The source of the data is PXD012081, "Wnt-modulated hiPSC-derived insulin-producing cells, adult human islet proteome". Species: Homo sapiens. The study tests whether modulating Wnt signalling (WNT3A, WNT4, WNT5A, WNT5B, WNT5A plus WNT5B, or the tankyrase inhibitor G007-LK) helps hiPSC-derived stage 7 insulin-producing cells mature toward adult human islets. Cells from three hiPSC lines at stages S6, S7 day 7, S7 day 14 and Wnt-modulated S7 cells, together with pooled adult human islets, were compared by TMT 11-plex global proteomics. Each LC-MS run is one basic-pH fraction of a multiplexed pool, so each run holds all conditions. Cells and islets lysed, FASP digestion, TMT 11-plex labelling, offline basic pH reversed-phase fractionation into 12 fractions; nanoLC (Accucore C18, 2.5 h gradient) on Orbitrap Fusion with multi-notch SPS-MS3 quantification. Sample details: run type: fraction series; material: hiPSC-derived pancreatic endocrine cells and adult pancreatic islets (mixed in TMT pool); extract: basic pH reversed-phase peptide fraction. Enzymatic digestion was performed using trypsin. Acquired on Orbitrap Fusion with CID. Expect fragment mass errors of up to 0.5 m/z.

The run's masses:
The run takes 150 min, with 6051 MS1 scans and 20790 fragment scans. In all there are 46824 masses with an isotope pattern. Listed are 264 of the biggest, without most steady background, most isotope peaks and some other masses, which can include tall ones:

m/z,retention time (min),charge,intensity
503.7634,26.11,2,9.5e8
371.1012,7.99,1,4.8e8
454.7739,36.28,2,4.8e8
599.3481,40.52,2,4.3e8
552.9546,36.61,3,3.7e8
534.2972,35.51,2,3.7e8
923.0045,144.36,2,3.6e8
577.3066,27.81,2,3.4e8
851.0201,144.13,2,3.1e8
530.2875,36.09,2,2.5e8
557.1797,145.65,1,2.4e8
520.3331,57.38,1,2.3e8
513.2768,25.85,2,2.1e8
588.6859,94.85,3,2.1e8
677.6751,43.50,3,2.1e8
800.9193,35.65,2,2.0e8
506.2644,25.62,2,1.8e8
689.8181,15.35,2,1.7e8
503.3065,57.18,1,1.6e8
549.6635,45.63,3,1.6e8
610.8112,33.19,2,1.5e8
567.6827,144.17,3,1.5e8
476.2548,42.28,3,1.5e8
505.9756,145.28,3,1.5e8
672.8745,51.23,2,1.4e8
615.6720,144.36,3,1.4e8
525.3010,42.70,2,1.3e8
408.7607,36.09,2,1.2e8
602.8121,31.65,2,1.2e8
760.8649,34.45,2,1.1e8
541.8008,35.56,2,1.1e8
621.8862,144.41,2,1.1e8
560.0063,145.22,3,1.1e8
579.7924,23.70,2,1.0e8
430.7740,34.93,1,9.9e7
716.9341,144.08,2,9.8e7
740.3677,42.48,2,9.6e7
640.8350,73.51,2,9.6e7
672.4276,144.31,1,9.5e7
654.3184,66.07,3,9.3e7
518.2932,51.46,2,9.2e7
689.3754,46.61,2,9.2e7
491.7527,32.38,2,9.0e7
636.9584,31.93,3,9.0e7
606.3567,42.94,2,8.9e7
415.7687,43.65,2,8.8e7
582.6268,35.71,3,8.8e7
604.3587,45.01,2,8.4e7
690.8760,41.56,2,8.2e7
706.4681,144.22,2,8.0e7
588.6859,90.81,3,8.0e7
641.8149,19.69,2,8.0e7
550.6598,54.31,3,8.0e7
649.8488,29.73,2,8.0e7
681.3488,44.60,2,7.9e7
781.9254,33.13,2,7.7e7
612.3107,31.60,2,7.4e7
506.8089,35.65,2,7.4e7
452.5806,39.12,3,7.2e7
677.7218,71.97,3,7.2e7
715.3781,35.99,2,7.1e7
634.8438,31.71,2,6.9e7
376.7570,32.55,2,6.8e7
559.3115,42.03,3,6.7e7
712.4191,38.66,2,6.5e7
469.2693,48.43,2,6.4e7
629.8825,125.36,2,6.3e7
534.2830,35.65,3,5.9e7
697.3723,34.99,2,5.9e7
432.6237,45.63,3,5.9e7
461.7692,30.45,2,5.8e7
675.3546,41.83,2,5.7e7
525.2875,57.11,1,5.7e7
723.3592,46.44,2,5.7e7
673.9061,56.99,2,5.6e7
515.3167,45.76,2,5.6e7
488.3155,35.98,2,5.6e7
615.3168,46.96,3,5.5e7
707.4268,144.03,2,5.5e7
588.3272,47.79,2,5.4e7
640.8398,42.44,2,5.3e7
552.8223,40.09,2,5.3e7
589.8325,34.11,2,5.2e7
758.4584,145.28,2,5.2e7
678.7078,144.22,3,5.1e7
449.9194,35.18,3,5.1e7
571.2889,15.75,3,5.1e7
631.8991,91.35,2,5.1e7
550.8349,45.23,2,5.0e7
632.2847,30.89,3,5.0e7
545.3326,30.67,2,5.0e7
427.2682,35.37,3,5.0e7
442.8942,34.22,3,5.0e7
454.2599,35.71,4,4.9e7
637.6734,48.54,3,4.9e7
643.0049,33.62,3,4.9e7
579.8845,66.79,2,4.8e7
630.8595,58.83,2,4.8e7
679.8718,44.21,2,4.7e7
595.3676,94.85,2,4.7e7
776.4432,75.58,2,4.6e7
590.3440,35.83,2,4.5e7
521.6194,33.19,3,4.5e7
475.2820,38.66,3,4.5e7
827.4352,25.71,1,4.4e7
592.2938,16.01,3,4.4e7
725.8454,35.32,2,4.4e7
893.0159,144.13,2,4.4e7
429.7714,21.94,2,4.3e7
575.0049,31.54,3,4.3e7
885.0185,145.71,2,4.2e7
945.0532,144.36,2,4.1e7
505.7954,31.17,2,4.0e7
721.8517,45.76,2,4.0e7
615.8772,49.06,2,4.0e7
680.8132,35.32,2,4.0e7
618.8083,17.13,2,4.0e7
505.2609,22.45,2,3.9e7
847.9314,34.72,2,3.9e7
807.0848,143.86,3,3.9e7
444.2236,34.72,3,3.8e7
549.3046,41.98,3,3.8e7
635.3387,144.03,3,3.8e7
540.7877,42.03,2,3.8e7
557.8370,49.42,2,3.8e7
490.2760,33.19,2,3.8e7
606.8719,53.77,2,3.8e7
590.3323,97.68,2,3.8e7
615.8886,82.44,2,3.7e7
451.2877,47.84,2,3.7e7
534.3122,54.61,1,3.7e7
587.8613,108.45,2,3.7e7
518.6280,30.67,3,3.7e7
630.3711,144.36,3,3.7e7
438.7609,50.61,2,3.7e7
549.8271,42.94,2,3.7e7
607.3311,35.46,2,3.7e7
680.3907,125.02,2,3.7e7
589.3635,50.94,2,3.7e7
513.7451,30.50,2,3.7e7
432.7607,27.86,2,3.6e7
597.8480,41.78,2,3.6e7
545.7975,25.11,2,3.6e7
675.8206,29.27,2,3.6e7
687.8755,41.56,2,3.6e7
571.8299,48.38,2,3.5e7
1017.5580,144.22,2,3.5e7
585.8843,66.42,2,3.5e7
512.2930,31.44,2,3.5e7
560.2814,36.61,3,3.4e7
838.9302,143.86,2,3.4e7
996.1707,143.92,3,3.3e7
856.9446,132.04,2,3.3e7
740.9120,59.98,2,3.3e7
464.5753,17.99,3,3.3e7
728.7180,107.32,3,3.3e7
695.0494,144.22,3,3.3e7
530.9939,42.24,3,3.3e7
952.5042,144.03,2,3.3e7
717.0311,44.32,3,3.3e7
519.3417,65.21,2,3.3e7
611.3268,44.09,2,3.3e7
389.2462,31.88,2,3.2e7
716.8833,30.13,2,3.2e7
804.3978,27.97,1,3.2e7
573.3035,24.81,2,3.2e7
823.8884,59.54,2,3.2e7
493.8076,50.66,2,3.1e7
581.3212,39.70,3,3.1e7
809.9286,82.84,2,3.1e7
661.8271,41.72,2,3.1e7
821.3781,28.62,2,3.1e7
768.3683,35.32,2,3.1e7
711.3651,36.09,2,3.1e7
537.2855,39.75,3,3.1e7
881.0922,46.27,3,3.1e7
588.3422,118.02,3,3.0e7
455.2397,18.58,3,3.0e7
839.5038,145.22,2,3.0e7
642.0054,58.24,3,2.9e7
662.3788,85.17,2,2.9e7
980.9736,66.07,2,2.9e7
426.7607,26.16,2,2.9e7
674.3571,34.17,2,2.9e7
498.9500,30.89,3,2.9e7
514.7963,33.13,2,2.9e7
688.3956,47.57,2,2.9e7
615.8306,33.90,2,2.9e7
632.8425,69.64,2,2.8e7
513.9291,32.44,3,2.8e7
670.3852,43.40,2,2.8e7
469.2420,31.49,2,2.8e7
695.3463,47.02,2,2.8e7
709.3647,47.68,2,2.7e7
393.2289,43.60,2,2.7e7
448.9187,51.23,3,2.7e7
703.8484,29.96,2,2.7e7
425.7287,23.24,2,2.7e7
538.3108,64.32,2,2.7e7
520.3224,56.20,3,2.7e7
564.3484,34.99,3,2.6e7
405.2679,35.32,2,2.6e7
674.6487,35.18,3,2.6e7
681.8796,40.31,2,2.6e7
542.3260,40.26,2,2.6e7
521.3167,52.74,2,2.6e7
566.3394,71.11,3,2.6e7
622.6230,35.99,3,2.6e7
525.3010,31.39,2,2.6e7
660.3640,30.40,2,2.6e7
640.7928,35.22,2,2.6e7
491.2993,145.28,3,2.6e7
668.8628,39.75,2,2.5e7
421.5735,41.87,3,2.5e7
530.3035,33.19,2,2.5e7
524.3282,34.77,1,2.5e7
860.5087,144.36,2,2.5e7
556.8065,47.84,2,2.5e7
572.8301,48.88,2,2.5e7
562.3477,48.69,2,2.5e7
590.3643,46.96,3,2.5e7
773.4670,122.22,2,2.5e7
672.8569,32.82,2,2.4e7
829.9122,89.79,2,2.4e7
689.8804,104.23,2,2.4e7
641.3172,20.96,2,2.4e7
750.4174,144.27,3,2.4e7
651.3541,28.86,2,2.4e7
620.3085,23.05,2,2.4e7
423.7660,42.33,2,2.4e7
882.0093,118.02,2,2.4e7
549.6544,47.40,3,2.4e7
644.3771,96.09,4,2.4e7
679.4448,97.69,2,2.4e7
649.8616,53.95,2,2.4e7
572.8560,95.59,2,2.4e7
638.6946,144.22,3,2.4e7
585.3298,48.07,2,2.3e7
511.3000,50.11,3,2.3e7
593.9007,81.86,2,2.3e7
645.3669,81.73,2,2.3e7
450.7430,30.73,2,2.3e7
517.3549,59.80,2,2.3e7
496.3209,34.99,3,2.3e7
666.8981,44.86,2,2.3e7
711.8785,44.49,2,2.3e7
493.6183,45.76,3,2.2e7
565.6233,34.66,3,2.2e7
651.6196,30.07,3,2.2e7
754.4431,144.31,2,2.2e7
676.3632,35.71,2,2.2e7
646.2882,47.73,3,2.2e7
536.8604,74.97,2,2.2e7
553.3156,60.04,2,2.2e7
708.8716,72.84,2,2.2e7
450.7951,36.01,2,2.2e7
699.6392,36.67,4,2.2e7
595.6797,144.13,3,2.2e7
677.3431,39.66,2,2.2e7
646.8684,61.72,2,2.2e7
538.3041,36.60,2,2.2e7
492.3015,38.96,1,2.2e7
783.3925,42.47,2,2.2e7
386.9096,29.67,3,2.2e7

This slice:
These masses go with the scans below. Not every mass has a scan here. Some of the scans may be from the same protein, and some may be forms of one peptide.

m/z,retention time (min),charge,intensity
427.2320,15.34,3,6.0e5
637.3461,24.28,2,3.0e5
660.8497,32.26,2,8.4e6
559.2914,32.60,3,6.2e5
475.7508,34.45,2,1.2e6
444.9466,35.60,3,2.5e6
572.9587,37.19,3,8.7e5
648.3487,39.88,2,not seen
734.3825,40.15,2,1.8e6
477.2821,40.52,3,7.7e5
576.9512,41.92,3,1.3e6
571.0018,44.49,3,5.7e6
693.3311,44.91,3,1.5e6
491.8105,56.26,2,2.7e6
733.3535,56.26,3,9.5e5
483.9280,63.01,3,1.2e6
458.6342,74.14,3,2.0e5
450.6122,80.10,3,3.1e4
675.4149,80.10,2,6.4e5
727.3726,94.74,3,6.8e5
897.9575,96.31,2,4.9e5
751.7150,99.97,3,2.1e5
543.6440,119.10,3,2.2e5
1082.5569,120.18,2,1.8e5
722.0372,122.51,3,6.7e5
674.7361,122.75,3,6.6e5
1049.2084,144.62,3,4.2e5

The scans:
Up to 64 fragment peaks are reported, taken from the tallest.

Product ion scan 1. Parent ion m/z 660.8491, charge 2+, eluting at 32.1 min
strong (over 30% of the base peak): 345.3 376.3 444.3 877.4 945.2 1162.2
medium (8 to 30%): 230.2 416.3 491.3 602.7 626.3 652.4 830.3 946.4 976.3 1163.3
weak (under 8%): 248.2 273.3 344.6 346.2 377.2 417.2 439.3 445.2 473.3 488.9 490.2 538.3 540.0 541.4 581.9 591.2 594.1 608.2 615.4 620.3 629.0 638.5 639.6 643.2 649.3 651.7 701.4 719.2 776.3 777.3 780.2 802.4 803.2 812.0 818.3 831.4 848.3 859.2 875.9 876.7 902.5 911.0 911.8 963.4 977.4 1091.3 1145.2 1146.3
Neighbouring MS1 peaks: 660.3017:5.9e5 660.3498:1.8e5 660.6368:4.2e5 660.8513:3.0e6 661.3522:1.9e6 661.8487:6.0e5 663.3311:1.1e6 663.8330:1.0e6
Ions assigned: 376.3: y(1) +K[+229.1629], 491.3: y(2) +D, 620.3: y(3) +E, 877.4: y(5) +PC[+57.0215], 439.3: y(5)²⁺, 976.3: y(6) +V, 488.9: y(6)²⁺, 345.3: b(1) +[+229.1629]-D, 444.3: b(2) +V, 541.4: b(3) +P, 701.4: b(4) +C[+57.0215], 830.3: b(5) +E, 945.2: b(6) +D, 416.3: a(2), 802.4: a(5), 377.2: y(1) isotope, 445.2: b(2) isotope, 831.4: b(5) isotope, 946.4: b(6) isotope, 977.4: y(6) isotope
Peptide matches:
* [+229.1629]-DVPC[+57.0215]EDK[+229.1629] 0.99

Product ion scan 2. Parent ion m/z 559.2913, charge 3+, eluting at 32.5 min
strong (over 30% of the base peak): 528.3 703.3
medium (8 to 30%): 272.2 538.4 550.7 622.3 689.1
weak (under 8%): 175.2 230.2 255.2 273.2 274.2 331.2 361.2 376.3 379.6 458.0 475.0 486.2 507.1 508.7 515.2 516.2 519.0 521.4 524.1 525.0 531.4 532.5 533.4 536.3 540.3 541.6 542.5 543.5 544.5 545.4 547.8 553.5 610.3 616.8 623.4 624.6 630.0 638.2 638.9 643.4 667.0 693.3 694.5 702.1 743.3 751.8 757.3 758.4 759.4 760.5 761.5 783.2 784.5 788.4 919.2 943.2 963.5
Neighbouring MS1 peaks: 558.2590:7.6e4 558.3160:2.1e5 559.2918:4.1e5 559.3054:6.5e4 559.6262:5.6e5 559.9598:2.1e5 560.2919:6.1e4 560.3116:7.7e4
Ions assigned: 175.2: y(1) +R, 272.2: y(2) +P, 757.3: y(6), 528.3: y(9)²⁺ +APE, 622.3: b(3) +[+229.1629]-NYD, 693.3: b(4) +A, 703.3: b(10)²⁺, 623.4: b(3) isotope, 758.4: y(6) isotope
Peptide matches:
* [+229.1629]-NYDAPETVREPR 0.99

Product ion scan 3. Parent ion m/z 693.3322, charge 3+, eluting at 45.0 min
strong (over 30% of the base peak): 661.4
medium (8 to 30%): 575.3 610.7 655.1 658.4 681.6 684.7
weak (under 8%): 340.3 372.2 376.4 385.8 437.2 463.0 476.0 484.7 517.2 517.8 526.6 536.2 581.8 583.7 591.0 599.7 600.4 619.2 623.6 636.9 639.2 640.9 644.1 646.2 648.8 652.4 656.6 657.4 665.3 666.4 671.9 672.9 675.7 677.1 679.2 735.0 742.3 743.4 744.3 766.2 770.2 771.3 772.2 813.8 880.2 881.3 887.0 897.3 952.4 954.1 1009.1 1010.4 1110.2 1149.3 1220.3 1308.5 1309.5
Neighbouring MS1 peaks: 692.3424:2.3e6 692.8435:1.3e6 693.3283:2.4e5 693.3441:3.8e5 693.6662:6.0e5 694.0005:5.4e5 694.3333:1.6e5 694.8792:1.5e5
Ions assigned: 536.2: y(4), 665.3: y(5) +E, 880.2: y(7) +NT, 655.1: y(11)²⁺, 735.0: y(12)²⁺ +C[+57.0215], 770.2: b(5), 385.8: b(5)²⁺, 599.7: b(9)²⁺, 742.3: a(5), 771.3: b(5) isotope, 881.3: y(7) isotope
Peptide matches:
* [+229.1629]-GHGEC[+57.0215]PTTENTETFIR 0.99

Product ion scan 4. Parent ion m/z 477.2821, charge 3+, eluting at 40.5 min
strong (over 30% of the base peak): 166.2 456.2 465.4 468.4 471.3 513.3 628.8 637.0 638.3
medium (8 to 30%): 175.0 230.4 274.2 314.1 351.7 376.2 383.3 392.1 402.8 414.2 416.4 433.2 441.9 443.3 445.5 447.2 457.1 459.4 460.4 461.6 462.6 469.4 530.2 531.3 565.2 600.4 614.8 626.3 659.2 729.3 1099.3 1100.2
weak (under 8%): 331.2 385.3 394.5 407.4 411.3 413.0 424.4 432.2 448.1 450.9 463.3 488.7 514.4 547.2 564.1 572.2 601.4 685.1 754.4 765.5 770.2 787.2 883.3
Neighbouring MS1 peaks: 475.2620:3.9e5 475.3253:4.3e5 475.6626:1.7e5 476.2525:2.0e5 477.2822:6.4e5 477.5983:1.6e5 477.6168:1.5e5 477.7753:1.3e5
Ions assigned: 175.0: y(1) +R, 331.2: y(2) +R, 166.2: y(2)²⁺, 547.2: y(4) +SE, 274.2: y(4)²⁺, 402.8: y(6)²⁺ +QE, 459.4: y(7)²⁺ +I, 565.2: y(9)²⁺ +LV, 414.2: b(2) +[+229.1629]-AL, 513.3: b(3) +V, 626.3: b(4) +I, 754.4: b(5) +Q, 883.3: b(6) +E, 628.8: b(9)²⁺ +SER, 530.2: y(4)-NH3, 659.2: y(5)-NH3, 433.2: b(6)-H2O²⁺, 471.3: prec-H2O³⁺, 514.4: b(3) isotope
Peptide matches:
* [+229.1629]-ALVIQESERR 0.99

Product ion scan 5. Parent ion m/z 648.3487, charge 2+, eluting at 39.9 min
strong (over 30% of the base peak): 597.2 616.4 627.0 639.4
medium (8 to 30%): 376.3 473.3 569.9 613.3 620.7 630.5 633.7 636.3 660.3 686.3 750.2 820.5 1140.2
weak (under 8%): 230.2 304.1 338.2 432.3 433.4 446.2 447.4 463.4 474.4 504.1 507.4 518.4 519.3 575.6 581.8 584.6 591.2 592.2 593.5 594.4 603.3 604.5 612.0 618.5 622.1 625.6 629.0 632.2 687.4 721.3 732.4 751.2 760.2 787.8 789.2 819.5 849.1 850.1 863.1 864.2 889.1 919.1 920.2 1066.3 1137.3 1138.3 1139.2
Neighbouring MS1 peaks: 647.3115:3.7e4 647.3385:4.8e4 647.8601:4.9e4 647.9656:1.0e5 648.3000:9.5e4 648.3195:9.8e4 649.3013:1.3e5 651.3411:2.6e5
Ions assigned: 376.3: y(1) +K[+229.1629], 507.4: y(2) +M, 636.3: y(3) +E, 446.2: b(2) +[+229.1629]-SE, 660.3: b(4) +VD, 639.4: prec-H2O²⁺
Peptide matches:
* [+229.1629]-SEVDEMK[+229.1629] 0.90

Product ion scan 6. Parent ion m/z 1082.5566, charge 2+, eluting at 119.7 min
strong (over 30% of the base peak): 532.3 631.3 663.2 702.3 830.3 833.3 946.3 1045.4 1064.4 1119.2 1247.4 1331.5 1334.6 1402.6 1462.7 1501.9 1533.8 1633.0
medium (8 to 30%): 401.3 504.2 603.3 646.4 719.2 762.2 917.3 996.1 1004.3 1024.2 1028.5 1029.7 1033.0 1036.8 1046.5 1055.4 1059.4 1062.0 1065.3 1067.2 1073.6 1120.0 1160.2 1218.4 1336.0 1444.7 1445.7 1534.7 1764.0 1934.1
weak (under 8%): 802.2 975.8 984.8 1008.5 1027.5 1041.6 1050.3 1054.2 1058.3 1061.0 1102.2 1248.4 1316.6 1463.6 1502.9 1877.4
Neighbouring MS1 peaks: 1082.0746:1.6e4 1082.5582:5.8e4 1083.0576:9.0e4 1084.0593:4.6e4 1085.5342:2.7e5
Ions assigned: 663.2: y(5), 762.2: y(6) +V, 833.3: y(7) +A, 946.3: y(8) +I, 1045.4: y(9) +V, 1160.2: y(10) +D, 1247.4: y(11) +S, 1334.6: y(12) +S, 1462.7: y(13) +Q, 1533.8: y(14) +A, 1633.0: y(15) +V, 1764.0: y(16) +M, 401.3: b(2) +[+229.1629]-GN, 532.3: b(3) +M, 631.3: b(4) +V, 702.3: b(5) +A, 830.3: b(6) +Q, 917.3: b(7) +S, 1004.3: b(8) +S, 1218.4: b(10) +DV, 1331.5: b(11) +I, 1402.6: b(12) +A, 1501.9: b(13) +V, 646.4: y(5)-NH3, 1027.5: y(9)-H2O, 1028.5: y(9)-NH3, 1316.6: y(12)-H2O, 1444.7: y(13)-H2O, 1445.7: y(13)-NH3, 1102.2: b(9)-NH3, 504.2: a(3), 603.3: a(4), 802.2: a(6), 1073.6: prec-H2O²⁺, 1046.5: y(9) isotope, 1248.4: y(11) isotope, 1463.6: y(13) isotope, 1502.9: b(13) isotope, 1534.7: y(14) isotope
Peptide matches:
* [+229.1629]-GNMVAQSSDVIAVC[+57.0215]QSLR 0.99

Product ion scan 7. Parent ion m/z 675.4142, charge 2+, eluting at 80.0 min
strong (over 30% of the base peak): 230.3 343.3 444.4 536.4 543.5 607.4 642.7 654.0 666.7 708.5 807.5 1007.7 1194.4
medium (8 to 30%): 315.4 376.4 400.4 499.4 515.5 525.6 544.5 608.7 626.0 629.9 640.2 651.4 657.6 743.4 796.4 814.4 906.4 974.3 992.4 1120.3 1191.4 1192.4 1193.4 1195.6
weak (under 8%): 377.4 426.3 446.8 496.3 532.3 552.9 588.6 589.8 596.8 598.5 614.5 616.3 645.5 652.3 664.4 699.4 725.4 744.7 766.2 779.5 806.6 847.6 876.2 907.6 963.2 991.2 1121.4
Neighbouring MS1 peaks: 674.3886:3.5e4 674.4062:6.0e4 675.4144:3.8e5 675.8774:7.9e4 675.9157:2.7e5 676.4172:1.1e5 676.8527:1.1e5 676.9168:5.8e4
Ions assigned: 376.4: y(1) +K[+229.1629], 536.4: y(2) +C[+57.0215], 607.4: y(3) +A, 708.5: y(4) +T, 807.5: y(5) +V, 1007.7: y(7) +TV, 343.3: b(1) +[+229.1629]-I, 444.4: b(2) +T, 543.5: b(3) +V, 426.3: b(2)-H2O, 315.4: a(1), 515.5: a(3), 614.5: a(4), 666.7: prec-H2O²⁺, 377.4: y(1) isotope, 544.5: b(3) isotope
Peptide matches:
* [+229.1629]-ITVVTAC[+57.0215]K[+229.1629] 0.99

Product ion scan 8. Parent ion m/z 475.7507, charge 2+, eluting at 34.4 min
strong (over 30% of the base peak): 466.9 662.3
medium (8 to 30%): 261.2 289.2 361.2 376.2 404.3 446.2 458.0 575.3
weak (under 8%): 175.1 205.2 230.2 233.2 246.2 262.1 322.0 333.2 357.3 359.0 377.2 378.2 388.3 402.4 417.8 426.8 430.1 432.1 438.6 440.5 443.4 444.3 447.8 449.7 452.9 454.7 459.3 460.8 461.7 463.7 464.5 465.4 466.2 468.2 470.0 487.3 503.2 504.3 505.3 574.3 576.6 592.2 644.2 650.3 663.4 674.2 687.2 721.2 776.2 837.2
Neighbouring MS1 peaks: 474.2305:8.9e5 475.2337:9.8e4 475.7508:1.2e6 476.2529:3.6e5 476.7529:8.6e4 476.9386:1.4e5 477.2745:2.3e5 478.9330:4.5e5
Ions assigned: 359.0: y(3) +PSR, 446.2: y(4) +S, 505.3: b(3) +[+229.1629]-M[+15.9949]AG, 776.2: b(6) +SPS, 487.3: b(3)-H2O, 466.9: prec-H2O²⁺
Peptide matches:
* [+229.1629]-M[+15.9949]AGSPSR 0.98

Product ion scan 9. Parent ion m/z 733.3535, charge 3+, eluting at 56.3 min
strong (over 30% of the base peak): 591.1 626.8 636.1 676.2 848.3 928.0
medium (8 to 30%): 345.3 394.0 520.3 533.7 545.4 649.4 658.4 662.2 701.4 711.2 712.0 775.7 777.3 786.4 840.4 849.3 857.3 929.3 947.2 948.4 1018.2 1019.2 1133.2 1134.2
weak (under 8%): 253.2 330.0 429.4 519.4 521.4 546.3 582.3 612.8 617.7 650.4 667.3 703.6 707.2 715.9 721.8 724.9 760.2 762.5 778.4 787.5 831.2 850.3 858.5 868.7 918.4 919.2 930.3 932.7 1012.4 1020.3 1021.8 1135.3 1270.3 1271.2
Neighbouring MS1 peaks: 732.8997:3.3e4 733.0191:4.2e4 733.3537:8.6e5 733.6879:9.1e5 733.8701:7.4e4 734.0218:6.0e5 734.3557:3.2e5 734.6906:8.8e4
Ions assigned: 520.3: y(4), 649.4: y(5) +E, 777.3: y(6) +Q, 848.3: y(7) +A, 947.2: y(8) +V, 1018.2: y(9) +A, 1133.2: y(10) +D, 1270.3: y(11) +H, 636.1: y(11)²⁺, 345.3: b(1) +[+229.1629]-N[+0.9840], 545.4: b(3) +EA, 658.4: b(4) +I, 786.4: b(5) +Q, 857.3: b(6) +A, 533.7: b(8)²⁺ +AH, 591.1: b(9)²⁺ +D, 676.2: b(11)²⁺ +AV, 711.2: b(12)²⁺ +A, 775.7: b(13)²⁺ +Q, 1012.4: b(17)²⁺, 760.2: y(6)-NH3, 929.3: y(8)-H2O, 662.2: y(12)-H2O²⁺, 626.8: b(10)²⁺ or y(11)-H2O²⁺, 840.4: b(6)-NH3 or b(14)²⁺, 521.4: y(4) isotope, 546.3: b(3) isotope, 650.4: y(5) isotope, 778.4: y(6) isotope, 787.5: b(5) isotope, 849.3: y(7) isotope, 858.5: b(6) isotope, 1019.2: y(9) isotope, 1134.2: y(10) isotope, 1271.2: y(11) isotope
Peptide matches:
* [+229.1629]-N[+0.9840]EAIQAAHDAVAQEGQC[+57.0215]R 0.98

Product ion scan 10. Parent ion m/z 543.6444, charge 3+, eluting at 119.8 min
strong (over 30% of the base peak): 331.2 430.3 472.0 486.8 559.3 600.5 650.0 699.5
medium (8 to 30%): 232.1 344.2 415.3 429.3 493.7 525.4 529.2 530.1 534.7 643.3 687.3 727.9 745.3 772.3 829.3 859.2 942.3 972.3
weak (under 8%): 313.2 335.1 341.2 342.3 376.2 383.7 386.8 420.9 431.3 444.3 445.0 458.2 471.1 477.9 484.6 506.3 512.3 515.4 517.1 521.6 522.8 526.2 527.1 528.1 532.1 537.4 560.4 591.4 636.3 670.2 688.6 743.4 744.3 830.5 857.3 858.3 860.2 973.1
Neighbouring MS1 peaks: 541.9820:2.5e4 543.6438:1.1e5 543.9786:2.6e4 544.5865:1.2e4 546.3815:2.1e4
Ions assigned: 232.1: y(2) +GR, 331.2: y(3) +V, 430.3: y(4) +V, 559.3: y(5) +E, 687.3: y(6) +Q, 344.2: y(6)²⁺, 857.3: y(8) +GL, 493.7: y(9)²⁺ +E, 636.3: y(12)²⁺ +ATL, 643.3: b(4), 772.3: b(5) +E, 829.3: b(6) +G, 415.3: b(6)²⁺, 942.3: b(7) +L, 472.0: b(7)²⁺, 600.5: b(9)²⁺ +QE, 650.0: b(10)²⁺ +V, 699.5: b(11)²⁺ +V, 727.9: b(12)²⁺ +G, 512.3: b(3)-H2O, 429.3: y(8)²⁺ or b(2), 431.3: y(4) isotope, 560.4: y(5) isotope, 858.3: y(8) isotope
Peptide matches:
* [+229.1629]-QATLEGLQEVVGR 0.99

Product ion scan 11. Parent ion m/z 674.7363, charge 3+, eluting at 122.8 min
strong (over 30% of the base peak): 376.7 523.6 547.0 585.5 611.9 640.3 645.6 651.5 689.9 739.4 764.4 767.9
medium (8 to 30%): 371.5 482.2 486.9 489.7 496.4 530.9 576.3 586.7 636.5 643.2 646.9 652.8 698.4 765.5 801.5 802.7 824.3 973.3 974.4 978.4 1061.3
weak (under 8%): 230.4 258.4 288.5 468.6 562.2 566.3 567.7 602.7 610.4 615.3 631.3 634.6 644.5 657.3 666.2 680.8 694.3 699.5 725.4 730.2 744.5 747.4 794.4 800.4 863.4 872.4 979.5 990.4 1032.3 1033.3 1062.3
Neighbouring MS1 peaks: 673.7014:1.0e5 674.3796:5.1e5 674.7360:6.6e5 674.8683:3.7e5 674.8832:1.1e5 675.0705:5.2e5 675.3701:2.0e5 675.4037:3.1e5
Ions assigned: 376.7: y(1) +K[+229.1629], 489.7: y(2) +L, 645.6: y(4) +VG, 615.3: y(10)²⁺, 694.3: y(12)²⁺ +TG, 636.5: b(4), 576.3: b(9)²⁺, 640.3: b(11)²⁺ +AG, 767.9: b(14)²⁺ +VVG, 824.3: b(15)²⁺ +L, 486.9: b(8)-H2O²⁺
Peptide matches:
* [+229.1629]-IGVHTGPVC[+57.0215]AGVVGLK[+229.1629] 0.99

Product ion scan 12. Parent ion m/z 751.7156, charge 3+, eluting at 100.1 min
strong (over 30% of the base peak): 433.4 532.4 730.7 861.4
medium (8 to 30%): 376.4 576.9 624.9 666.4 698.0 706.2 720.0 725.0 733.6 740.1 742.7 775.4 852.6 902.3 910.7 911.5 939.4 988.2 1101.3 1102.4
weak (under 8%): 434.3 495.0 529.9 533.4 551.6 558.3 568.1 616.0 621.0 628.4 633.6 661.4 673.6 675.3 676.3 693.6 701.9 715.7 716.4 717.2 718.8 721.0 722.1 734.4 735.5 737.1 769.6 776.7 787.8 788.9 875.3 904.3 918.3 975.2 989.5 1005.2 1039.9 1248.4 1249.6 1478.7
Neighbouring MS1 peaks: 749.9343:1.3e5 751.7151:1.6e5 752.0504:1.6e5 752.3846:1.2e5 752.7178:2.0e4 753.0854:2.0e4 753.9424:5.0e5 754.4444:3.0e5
Ions assigned: 376.4: y(1) +K[+229.1629], 433.4: y(2) +G, 532.4: y(3) +V, 661.4: y(4) +E, 775.4: y(5) +N, 904.3: y(6) +E, 576.9: y(8)²⁺ +M[+15.9949]T, 633.6: y(9)²⁺ +I, 558.3: b(3) +[+229.1629]-VND, 875.3: b(6) +SDD, 988.2: b(7) +L, 1101.3: b(8) +I, 624.9: b(9)²⁺ +M[+15.9949], 675.3: b(10)²⁺ +T, 1478.7: b(11) +E, 740.1: b(11)²⁺, 861.4: b(13)²⁺ +NE, 910.7: b(14)²⁺ +V, 939.4: b(15)²⁺ +G, 666.4: b(10)-H2O²⁺, 730.7: b(11)-H2O²⁺, 787.8: b(12)-H2O²⁺, 852.6: b(13)-H2O²⁺, 902.3: b(14)-H2O²⁺ or b(14)-NH3²⁺, 434.3: y(2) isotope, 533.4: y(3) isotope, 1102.4: b(8) isotope
Peptide matches:
* [+229.1629]-VNDSDDLIM[+15.9949]TENEVGK[+229.1629] 0.99

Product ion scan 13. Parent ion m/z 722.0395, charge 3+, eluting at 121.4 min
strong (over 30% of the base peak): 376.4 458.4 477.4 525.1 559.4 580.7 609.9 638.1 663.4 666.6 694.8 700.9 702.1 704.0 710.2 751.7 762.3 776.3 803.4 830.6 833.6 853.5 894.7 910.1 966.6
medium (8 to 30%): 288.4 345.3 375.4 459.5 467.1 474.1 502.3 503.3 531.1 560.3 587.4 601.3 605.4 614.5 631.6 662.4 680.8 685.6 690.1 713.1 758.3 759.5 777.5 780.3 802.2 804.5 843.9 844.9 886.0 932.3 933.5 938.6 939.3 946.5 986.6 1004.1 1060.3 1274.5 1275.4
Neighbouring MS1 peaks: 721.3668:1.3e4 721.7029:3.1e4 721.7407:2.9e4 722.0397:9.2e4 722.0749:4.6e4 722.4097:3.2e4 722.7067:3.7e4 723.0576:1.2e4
Same neutral mass as scan 6, in a different charge state, but 2 min later. The peaks in common include scan 6's b(6), y(5), y(6), y(7) and y(8).
Ions assigned: 288.4: y(2) +LR, 375.4: y(3) +S, 503.3: y(4) +Q, 663.4: y(5) +C[+57.0215], 762.3: y(6) +V, 833.6: y(7) +A, 946.5: y(8) +I, 580.7: y(10)²⁺ +DV, 830.6: b(6), 609.9: b(10)²⁺, 666.6: b(11)²⁺ +I, 702.1: b(12)²⁺ +A, 751.7: b(13)²⁺ +V, 939.3: b(16)²⁺ or y(17)²⁺, 986.6: b(8)-H2O or b(17)-H2O²⁺
Peptide matches:
* [+229.1629]-GNMVAQSSDVIAVC[+57.0215]QSLR 0.99

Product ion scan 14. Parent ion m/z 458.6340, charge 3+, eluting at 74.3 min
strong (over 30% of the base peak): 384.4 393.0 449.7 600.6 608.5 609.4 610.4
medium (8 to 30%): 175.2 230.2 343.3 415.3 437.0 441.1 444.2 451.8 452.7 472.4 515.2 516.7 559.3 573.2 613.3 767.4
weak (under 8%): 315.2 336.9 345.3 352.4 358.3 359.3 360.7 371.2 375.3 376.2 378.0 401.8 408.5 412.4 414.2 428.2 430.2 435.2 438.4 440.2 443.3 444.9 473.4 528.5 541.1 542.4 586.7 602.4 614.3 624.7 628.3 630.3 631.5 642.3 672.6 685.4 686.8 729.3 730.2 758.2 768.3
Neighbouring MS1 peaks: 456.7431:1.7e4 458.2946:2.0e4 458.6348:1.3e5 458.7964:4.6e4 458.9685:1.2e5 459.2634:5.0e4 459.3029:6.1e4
Ions assigned: 175.2: y(1) +R, 408.5: y(5)²⁺, 451.8: y(6)²⁺ +S, 516.7: y(7)²⁺ +E, 343.3: b(1) +[+229.1629]-I, 472.4: b(2) +E, 559.3: b(3) +S, 600.6: b(7)²⁺, 444.2: a(2), 473.4: b(2) isotope
Peptide matches:
* [+229.1629]-IESIGLK[+229.1629]R 0.99

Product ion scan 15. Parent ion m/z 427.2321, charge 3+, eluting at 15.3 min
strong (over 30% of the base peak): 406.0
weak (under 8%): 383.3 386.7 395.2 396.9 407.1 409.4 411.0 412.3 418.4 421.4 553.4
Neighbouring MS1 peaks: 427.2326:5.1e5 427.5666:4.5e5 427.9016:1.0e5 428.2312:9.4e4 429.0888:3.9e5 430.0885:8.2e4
Ions assigned: 421.4: prec-H2O³⁺
Peptide matches:
* [+229.1629]-RMQEM[+15.9949]IAR 0.50
* [+229.1629]-RM[+15.9949]QEMIAR 0.40
The fragments leave the site open.

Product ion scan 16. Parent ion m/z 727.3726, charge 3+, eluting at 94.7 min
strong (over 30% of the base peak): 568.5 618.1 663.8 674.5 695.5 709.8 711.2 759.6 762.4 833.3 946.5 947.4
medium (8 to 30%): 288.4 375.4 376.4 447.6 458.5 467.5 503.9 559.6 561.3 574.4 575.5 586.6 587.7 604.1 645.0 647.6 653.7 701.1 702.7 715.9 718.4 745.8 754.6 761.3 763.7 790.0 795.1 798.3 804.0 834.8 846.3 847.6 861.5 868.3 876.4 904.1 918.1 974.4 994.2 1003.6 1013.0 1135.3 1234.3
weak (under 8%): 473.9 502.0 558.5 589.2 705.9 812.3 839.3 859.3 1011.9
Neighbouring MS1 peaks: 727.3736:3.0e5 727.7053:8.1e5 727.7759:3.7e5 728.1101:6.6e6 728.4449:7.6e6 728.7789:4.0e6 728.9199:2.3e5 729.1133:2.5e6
Against scan 6, this peptide measures about 16.00 Da heavier. Recurring here: that scan's y(6), y(7) and y(8). Shifted by that mass: that scan's b(5) to 718.4, b(6) to 846.3.
Ions assigned: 375.4: y(3) +SLR, 762.4: y(6) +VC[+57.0215]Q, 833.3: y(7) +A, 946.5: y(8) +I, 473.9: y(8)²⁺, 718.4: b(5), 846.3: b(6) +Q, 568.5: b(9)²⁺ +SSD, 618.1: b(10)²⁺ +V, 674.5: b(11)²⁺ +I, 709.8: b(12)²⁺ +A, 759.6: b(13)²⁺ +V, 839.3: b(14)²⁺ +C[+57.0215], 1003.6: b(17)²⁺ or b(8)-NH3
Peptide matches:
* [+229.1629]-GNM[+15.9949]VAQSSDVIAVC[+57.0215]QSLR 0.99

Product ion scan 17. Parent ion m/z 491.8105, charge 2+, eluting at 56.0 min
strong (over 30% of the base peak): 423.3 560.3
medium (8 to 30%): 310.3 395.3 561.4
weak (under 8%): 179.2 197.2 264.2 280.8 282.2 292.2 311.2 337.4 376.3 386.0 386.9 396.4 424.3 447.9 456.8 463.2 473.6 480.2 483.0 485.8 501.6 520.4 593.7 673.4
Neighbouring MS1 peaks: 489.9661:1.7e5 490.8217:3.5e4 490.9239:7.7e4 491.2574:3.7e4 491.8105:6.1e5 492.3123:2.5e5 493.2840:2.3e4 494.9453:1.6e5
Ions assigned: 376.3: y(1) +K[+229.1629], 463.2: y(2) +S, 560.3: y(3) +P, 673.4: y(4) +L, 337.4: y(4)²⁺, 386.0: y(5)²⁺ +P, 310.3: b(3) +[+42.0106]-GLP, 423.3: b(4) +L, 292.2: b(3)-H2O, 395.3: a(4), 483.0: prec-H2O²⁺, 424.3: b(4) isotope, 561.4: y(3) isotope
Peptide matches:
* [+42.0106]-GLPLPSK[+229.1629] 0.98

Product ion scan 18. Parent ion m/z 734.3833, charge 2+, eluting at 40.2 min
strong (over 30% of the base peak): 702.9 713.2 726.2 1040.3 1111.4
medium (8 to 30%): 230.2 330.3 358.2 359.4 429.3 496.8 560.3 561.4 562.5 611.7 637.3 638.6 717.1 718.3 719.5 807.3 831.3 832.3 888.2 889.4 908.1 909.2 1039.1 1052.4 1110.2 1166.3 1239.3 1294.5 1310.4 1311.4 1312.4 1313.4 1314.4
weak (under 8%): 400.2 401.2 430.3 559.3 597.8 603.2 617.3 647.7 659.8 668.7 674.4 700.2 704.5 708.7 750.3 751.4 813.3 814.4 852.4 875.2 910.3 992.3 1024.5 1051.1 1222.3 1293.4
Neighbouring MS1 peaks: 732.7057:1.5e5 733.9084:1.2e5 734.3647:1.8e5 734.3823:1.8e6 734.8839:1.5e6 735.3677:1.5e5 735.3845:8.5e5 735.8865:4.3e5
Ions assigned: 637.3: y(5), 750.3: y(6) +I, 358.2: b(1) +[+229.1629]-Q, 429.3: b(2) +A, 560.3: b(3) +M, 617.3: b(4) +G, 718.3: b(5) +T, 831.3: b(6) +I, 888.2: b(7) +G, 1293.4: b(10) +YNQ, 400.2: y(3)-NH3, 700.2: b(5)-H2O, 813.3: b(6)-H2O, 814.4: b(6)-NH3, 330.3: a(1), 401.2: a(2), 726.2: prec-NH3²⁺, 430.3: b(2) isotope, 561.4: b(3) isotope
Peptide matches:
* [+229.1629]-QAMGTIGYNQR 0.99

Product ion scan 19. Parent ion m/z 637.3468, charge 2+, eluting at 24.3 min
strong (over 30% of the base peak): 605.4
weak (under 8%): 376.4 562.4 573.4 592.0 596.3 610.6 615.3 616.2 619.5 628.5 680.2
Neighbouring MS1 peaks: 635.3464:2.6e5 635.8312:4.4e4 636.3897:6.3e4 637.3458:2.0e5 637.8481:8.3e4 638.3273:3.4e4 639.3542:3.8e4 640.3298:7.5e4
Ions assigned: 628.5: prec-H2O²⁺
Peptide matches:
* [+229.1629]-TYGEM[+15.9949]AK[+229.1629] 0.90

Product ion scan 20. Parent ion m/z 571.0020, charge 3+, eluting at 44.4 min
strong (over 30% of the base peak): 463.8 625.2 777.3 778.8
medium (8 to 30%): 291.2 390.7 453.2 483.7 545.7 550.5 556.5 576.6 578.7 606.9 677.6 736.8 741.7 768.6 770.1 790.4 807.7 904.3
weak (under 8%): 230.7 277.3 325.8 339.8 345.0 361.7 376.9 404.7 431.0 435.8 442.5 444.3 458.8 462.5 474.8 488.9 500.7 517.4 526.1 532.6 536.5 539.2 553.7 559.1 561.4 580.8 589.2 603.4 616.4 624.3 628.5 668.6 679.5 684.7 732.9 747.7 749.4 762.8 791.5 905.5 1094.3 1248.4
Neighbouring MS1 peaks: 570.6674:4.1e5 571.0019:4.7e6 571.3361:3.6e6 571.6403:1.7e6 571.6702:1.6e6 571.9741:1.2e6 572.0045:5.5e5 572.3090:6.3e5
Ions assigned: 578.7: y(3) +N[+0.9840]SK[+229.1629], 679.5: y(4) +T, 736.8: y(5) +G, 684.7: y(11)²⁺, 625.2: b(10)²⁺, 668.6: b(11)²⁺ +S, 677.6: b(4)-NH3, 453.2: y(7)²⁺ or b(6)²⁺, 807.7: b(5) or y(6)
Peptide matches:
* [+229.1629]-NRPPLPAGTN[+0.9840]SK[+229.1629] 0.70
* [+229.1629]-N[+0.9840]RPPLPAGTNSK[+229.1629] 0.10
The fragments leave the site open.

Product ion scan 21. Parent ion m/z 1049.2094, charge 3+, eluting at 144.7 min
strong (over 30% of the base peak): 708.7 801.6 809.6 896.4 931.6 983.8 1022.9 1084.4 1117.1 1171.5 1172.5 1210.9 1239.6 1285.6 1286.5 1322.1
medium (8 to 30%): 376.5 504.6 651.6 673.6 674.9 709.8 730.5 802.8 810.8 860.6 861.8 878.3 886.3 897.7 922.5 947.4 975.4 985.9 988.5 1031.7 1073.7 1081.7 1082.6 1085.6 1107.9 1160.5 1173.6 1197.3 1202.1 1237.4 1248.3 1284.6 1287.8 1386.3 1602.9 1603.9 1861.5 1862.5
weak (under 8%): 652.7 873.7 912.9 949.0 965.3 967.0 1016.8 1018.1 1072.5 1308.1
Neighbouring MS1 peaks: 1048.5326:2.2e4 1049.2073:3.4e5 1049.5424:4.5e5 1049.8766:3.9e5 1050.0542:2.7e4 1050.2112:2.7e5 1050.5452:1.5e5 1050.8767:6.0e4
Ions assigned: 376.5: y(1) +K[+229.1629], 504.6: y(2) +Q, 651.6: y(3) +F, 708.7: y(4) +G, 809.6: y(5) +T, 896.4: y(6) +S, 983.8: y(7) +S, 1084.4: y(8) +T, 988.5: y(16)²⁺, 1237.4: y(22)²⁺, 673.6: b(4), 730.5: b(5) +G, 801.6: b(6) +A, 1602.9: b(14), 975.4: b(17)²⁺ +C[+57.0215]VS, 1031.7: b(18)²⁺ +L, 1248.3: b(23)²⁺, 1022.9: b(18)-H2O²⁺, 1210.9: b(22)-H2O²⁺, 1239.6: b(23)-H2O²⁺, 1284.6: y(10) or y(23)-H2O²⁺, 1322.1: b(24)²⁺ or y(24)²⁺, 652.7: y(3) isotope, 709.8: y(4) isotope, 1603.9: b(14) isotope
Peptide matches:
* [+229.1629]-SWGIGAPSSVNPGYC[+57.0215]VSLTSSTGFQK[+229.1629] 0.99

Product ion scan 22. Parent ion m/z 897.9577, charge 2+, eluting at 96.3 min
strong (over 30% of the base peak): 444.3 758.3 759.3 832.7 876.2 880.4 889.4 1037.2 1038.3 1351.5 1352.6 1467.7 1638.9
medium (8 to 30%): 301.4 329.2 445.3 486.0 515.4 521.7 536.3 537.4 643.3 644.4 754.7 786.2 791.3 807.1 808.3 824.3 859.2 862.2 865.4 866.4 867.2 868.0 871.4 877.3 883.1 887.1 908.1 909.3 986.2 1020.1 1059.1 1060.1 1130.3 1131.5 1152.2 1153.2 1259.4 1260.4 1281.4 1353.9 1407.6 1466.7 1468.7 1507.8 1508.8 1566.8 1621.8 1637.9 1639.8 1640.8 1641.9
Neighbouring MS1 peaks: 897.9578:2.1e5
Ions assigned: 536.3: y(4), 807.1: y(7) +AAE, 908.1: y(8) +T, 1037.2: y(9) +E, 1152.2: y(10) +D, 1351.5: y(12) +AQ, 1466.7: y(13) +D, 329.2: b(1) +[+229.1629]-V, 444.3: b(2) +D, 643.3: b(4) +AQ, 758.3: b(5) +D, 887.1: b(6) +E, 1130.3: b(9) +TAA, 1259.4: b(10) +E, 859.2: a(6), 445.3: b(2) isotope, 759.3: b(5) isotope
Peptide matches:
* [+229.1629]-VDAQDETAAEFTLR 0.99

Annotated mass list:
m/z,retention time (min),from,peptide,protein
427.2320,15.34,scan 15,[+229.1629]-RMQEM[+15.9949]IAR (site uncertain),SEPTIN2
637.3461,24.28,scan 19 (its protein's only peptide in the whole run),[+229.1629]-TYGEM[+15.9949]AK[+229.1629],PXYLP1 (rests on one peptide)
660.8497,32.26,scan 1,[+229.1629]-DVPC[+57.0215]EDK[+229.1629],REG1A
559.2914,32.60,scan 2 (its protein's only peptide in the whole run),[+229.1629]-NYDAPETVREPR,PLA2G6 (rests on one peptide)
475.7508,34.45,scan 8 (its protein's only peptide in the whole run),[+229.1629]-M[+15.9949]AGSPSR,RHBG (rests on one peptide)
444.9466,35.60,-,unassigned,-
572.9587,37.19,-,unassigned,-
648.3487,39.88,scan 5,[+229.1629]-SEVDEMK[+229.1629],IFT81
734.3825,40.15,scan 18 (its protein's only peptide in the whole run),[+229.1629]-QAMGTIGYNQR,POLR3B (rests on one peptide)
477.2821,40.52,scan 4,[+229.1629]-ALVIQESERR,EHMT2
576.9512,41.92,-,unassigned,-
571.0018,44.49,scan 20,[+229.1629]-NRPPLPAGTN[+0.9840]SK[+229.1629] (uncertain),"TMPO, if the peptide is right"
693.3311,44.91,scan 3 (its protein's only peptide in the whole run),[+229.1629]-GHGEC[+57.0215]PTTENTETFIR,RNGTT (rests on one peptide)
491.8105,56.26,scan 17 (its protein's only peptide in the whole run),[+42.0106]-GLPLPSK[+229.1629],ZNF17 (rests on one peptide)
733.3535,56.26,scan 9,[+229.1629]-N[+0.9840]EAIQAAHDAVAQEGQC[+57.0215]R,UCHL1
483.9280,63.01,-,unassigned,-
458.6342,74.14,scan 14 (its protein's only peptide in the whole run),[+229.1629]-IESIGLK[+229.1629]R,PRAF2 (rests on one peptide)
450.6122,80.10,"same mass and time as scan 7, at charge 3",[+229.1629]-ITVVTAC[+57.0215]K[+229.1629],SOSTDC1
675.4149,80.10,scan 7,[+229.1629]-ITVVTAC[+57.0215]K[+229.1629],SOSTDC1
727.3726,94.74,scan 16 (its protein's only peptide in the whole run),[+229.1629]-GNM[+15.9949]VAQSSDVIAVC[+57.0215]QSLR,MMS19 (rests on one peptide)
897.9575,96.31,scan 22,[+229.1629]-VDAQDETAAEFTLR,EMILIN1
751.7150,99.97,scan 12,[+229.1629]-VNDSDDLIM[+15.9949]TENEVGK[+229.1629],DIDO1
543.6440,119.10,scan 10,[+229.1629]-QATLEGLQEVVGR,EMILIN1
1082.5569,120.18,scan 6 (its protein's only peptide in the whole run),[+229.1629]-GNMVAQSSDVIAVC[+57.0215]QSLR,MMS19 (rests on one peptide)
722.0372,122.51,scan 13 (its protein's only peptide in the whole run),[+229.1629]-GNMVAQSSDVIAVC[+57.0215]QSLR,MMS19 (rests on one peptide)
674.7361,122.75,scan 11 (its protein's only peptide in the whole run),[+229.1629]-IGVHTGPVC[+57.0215]AGVVGLK[+229.1629],NPR2 (rests on one peptide)
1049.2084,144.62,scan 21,[+229.1629]-SWGIGAPSSVNPGYC[+57.0215]VSLTSSTGFQK[+229.1629],REG1A

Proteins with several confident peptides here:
- Scans 1 and 21: 2 peptides of Lithostathine-1-alpha (REG1A, P05451). These scans cover residues 123-148 and 151-157 of its 166 residues.
- Scans 10 and 22: 2 peptides of EMILIN-1 (EMILIN1, Q9Y6C2). These scans cover residues 529-541 and 546-559 of its 1016 residues.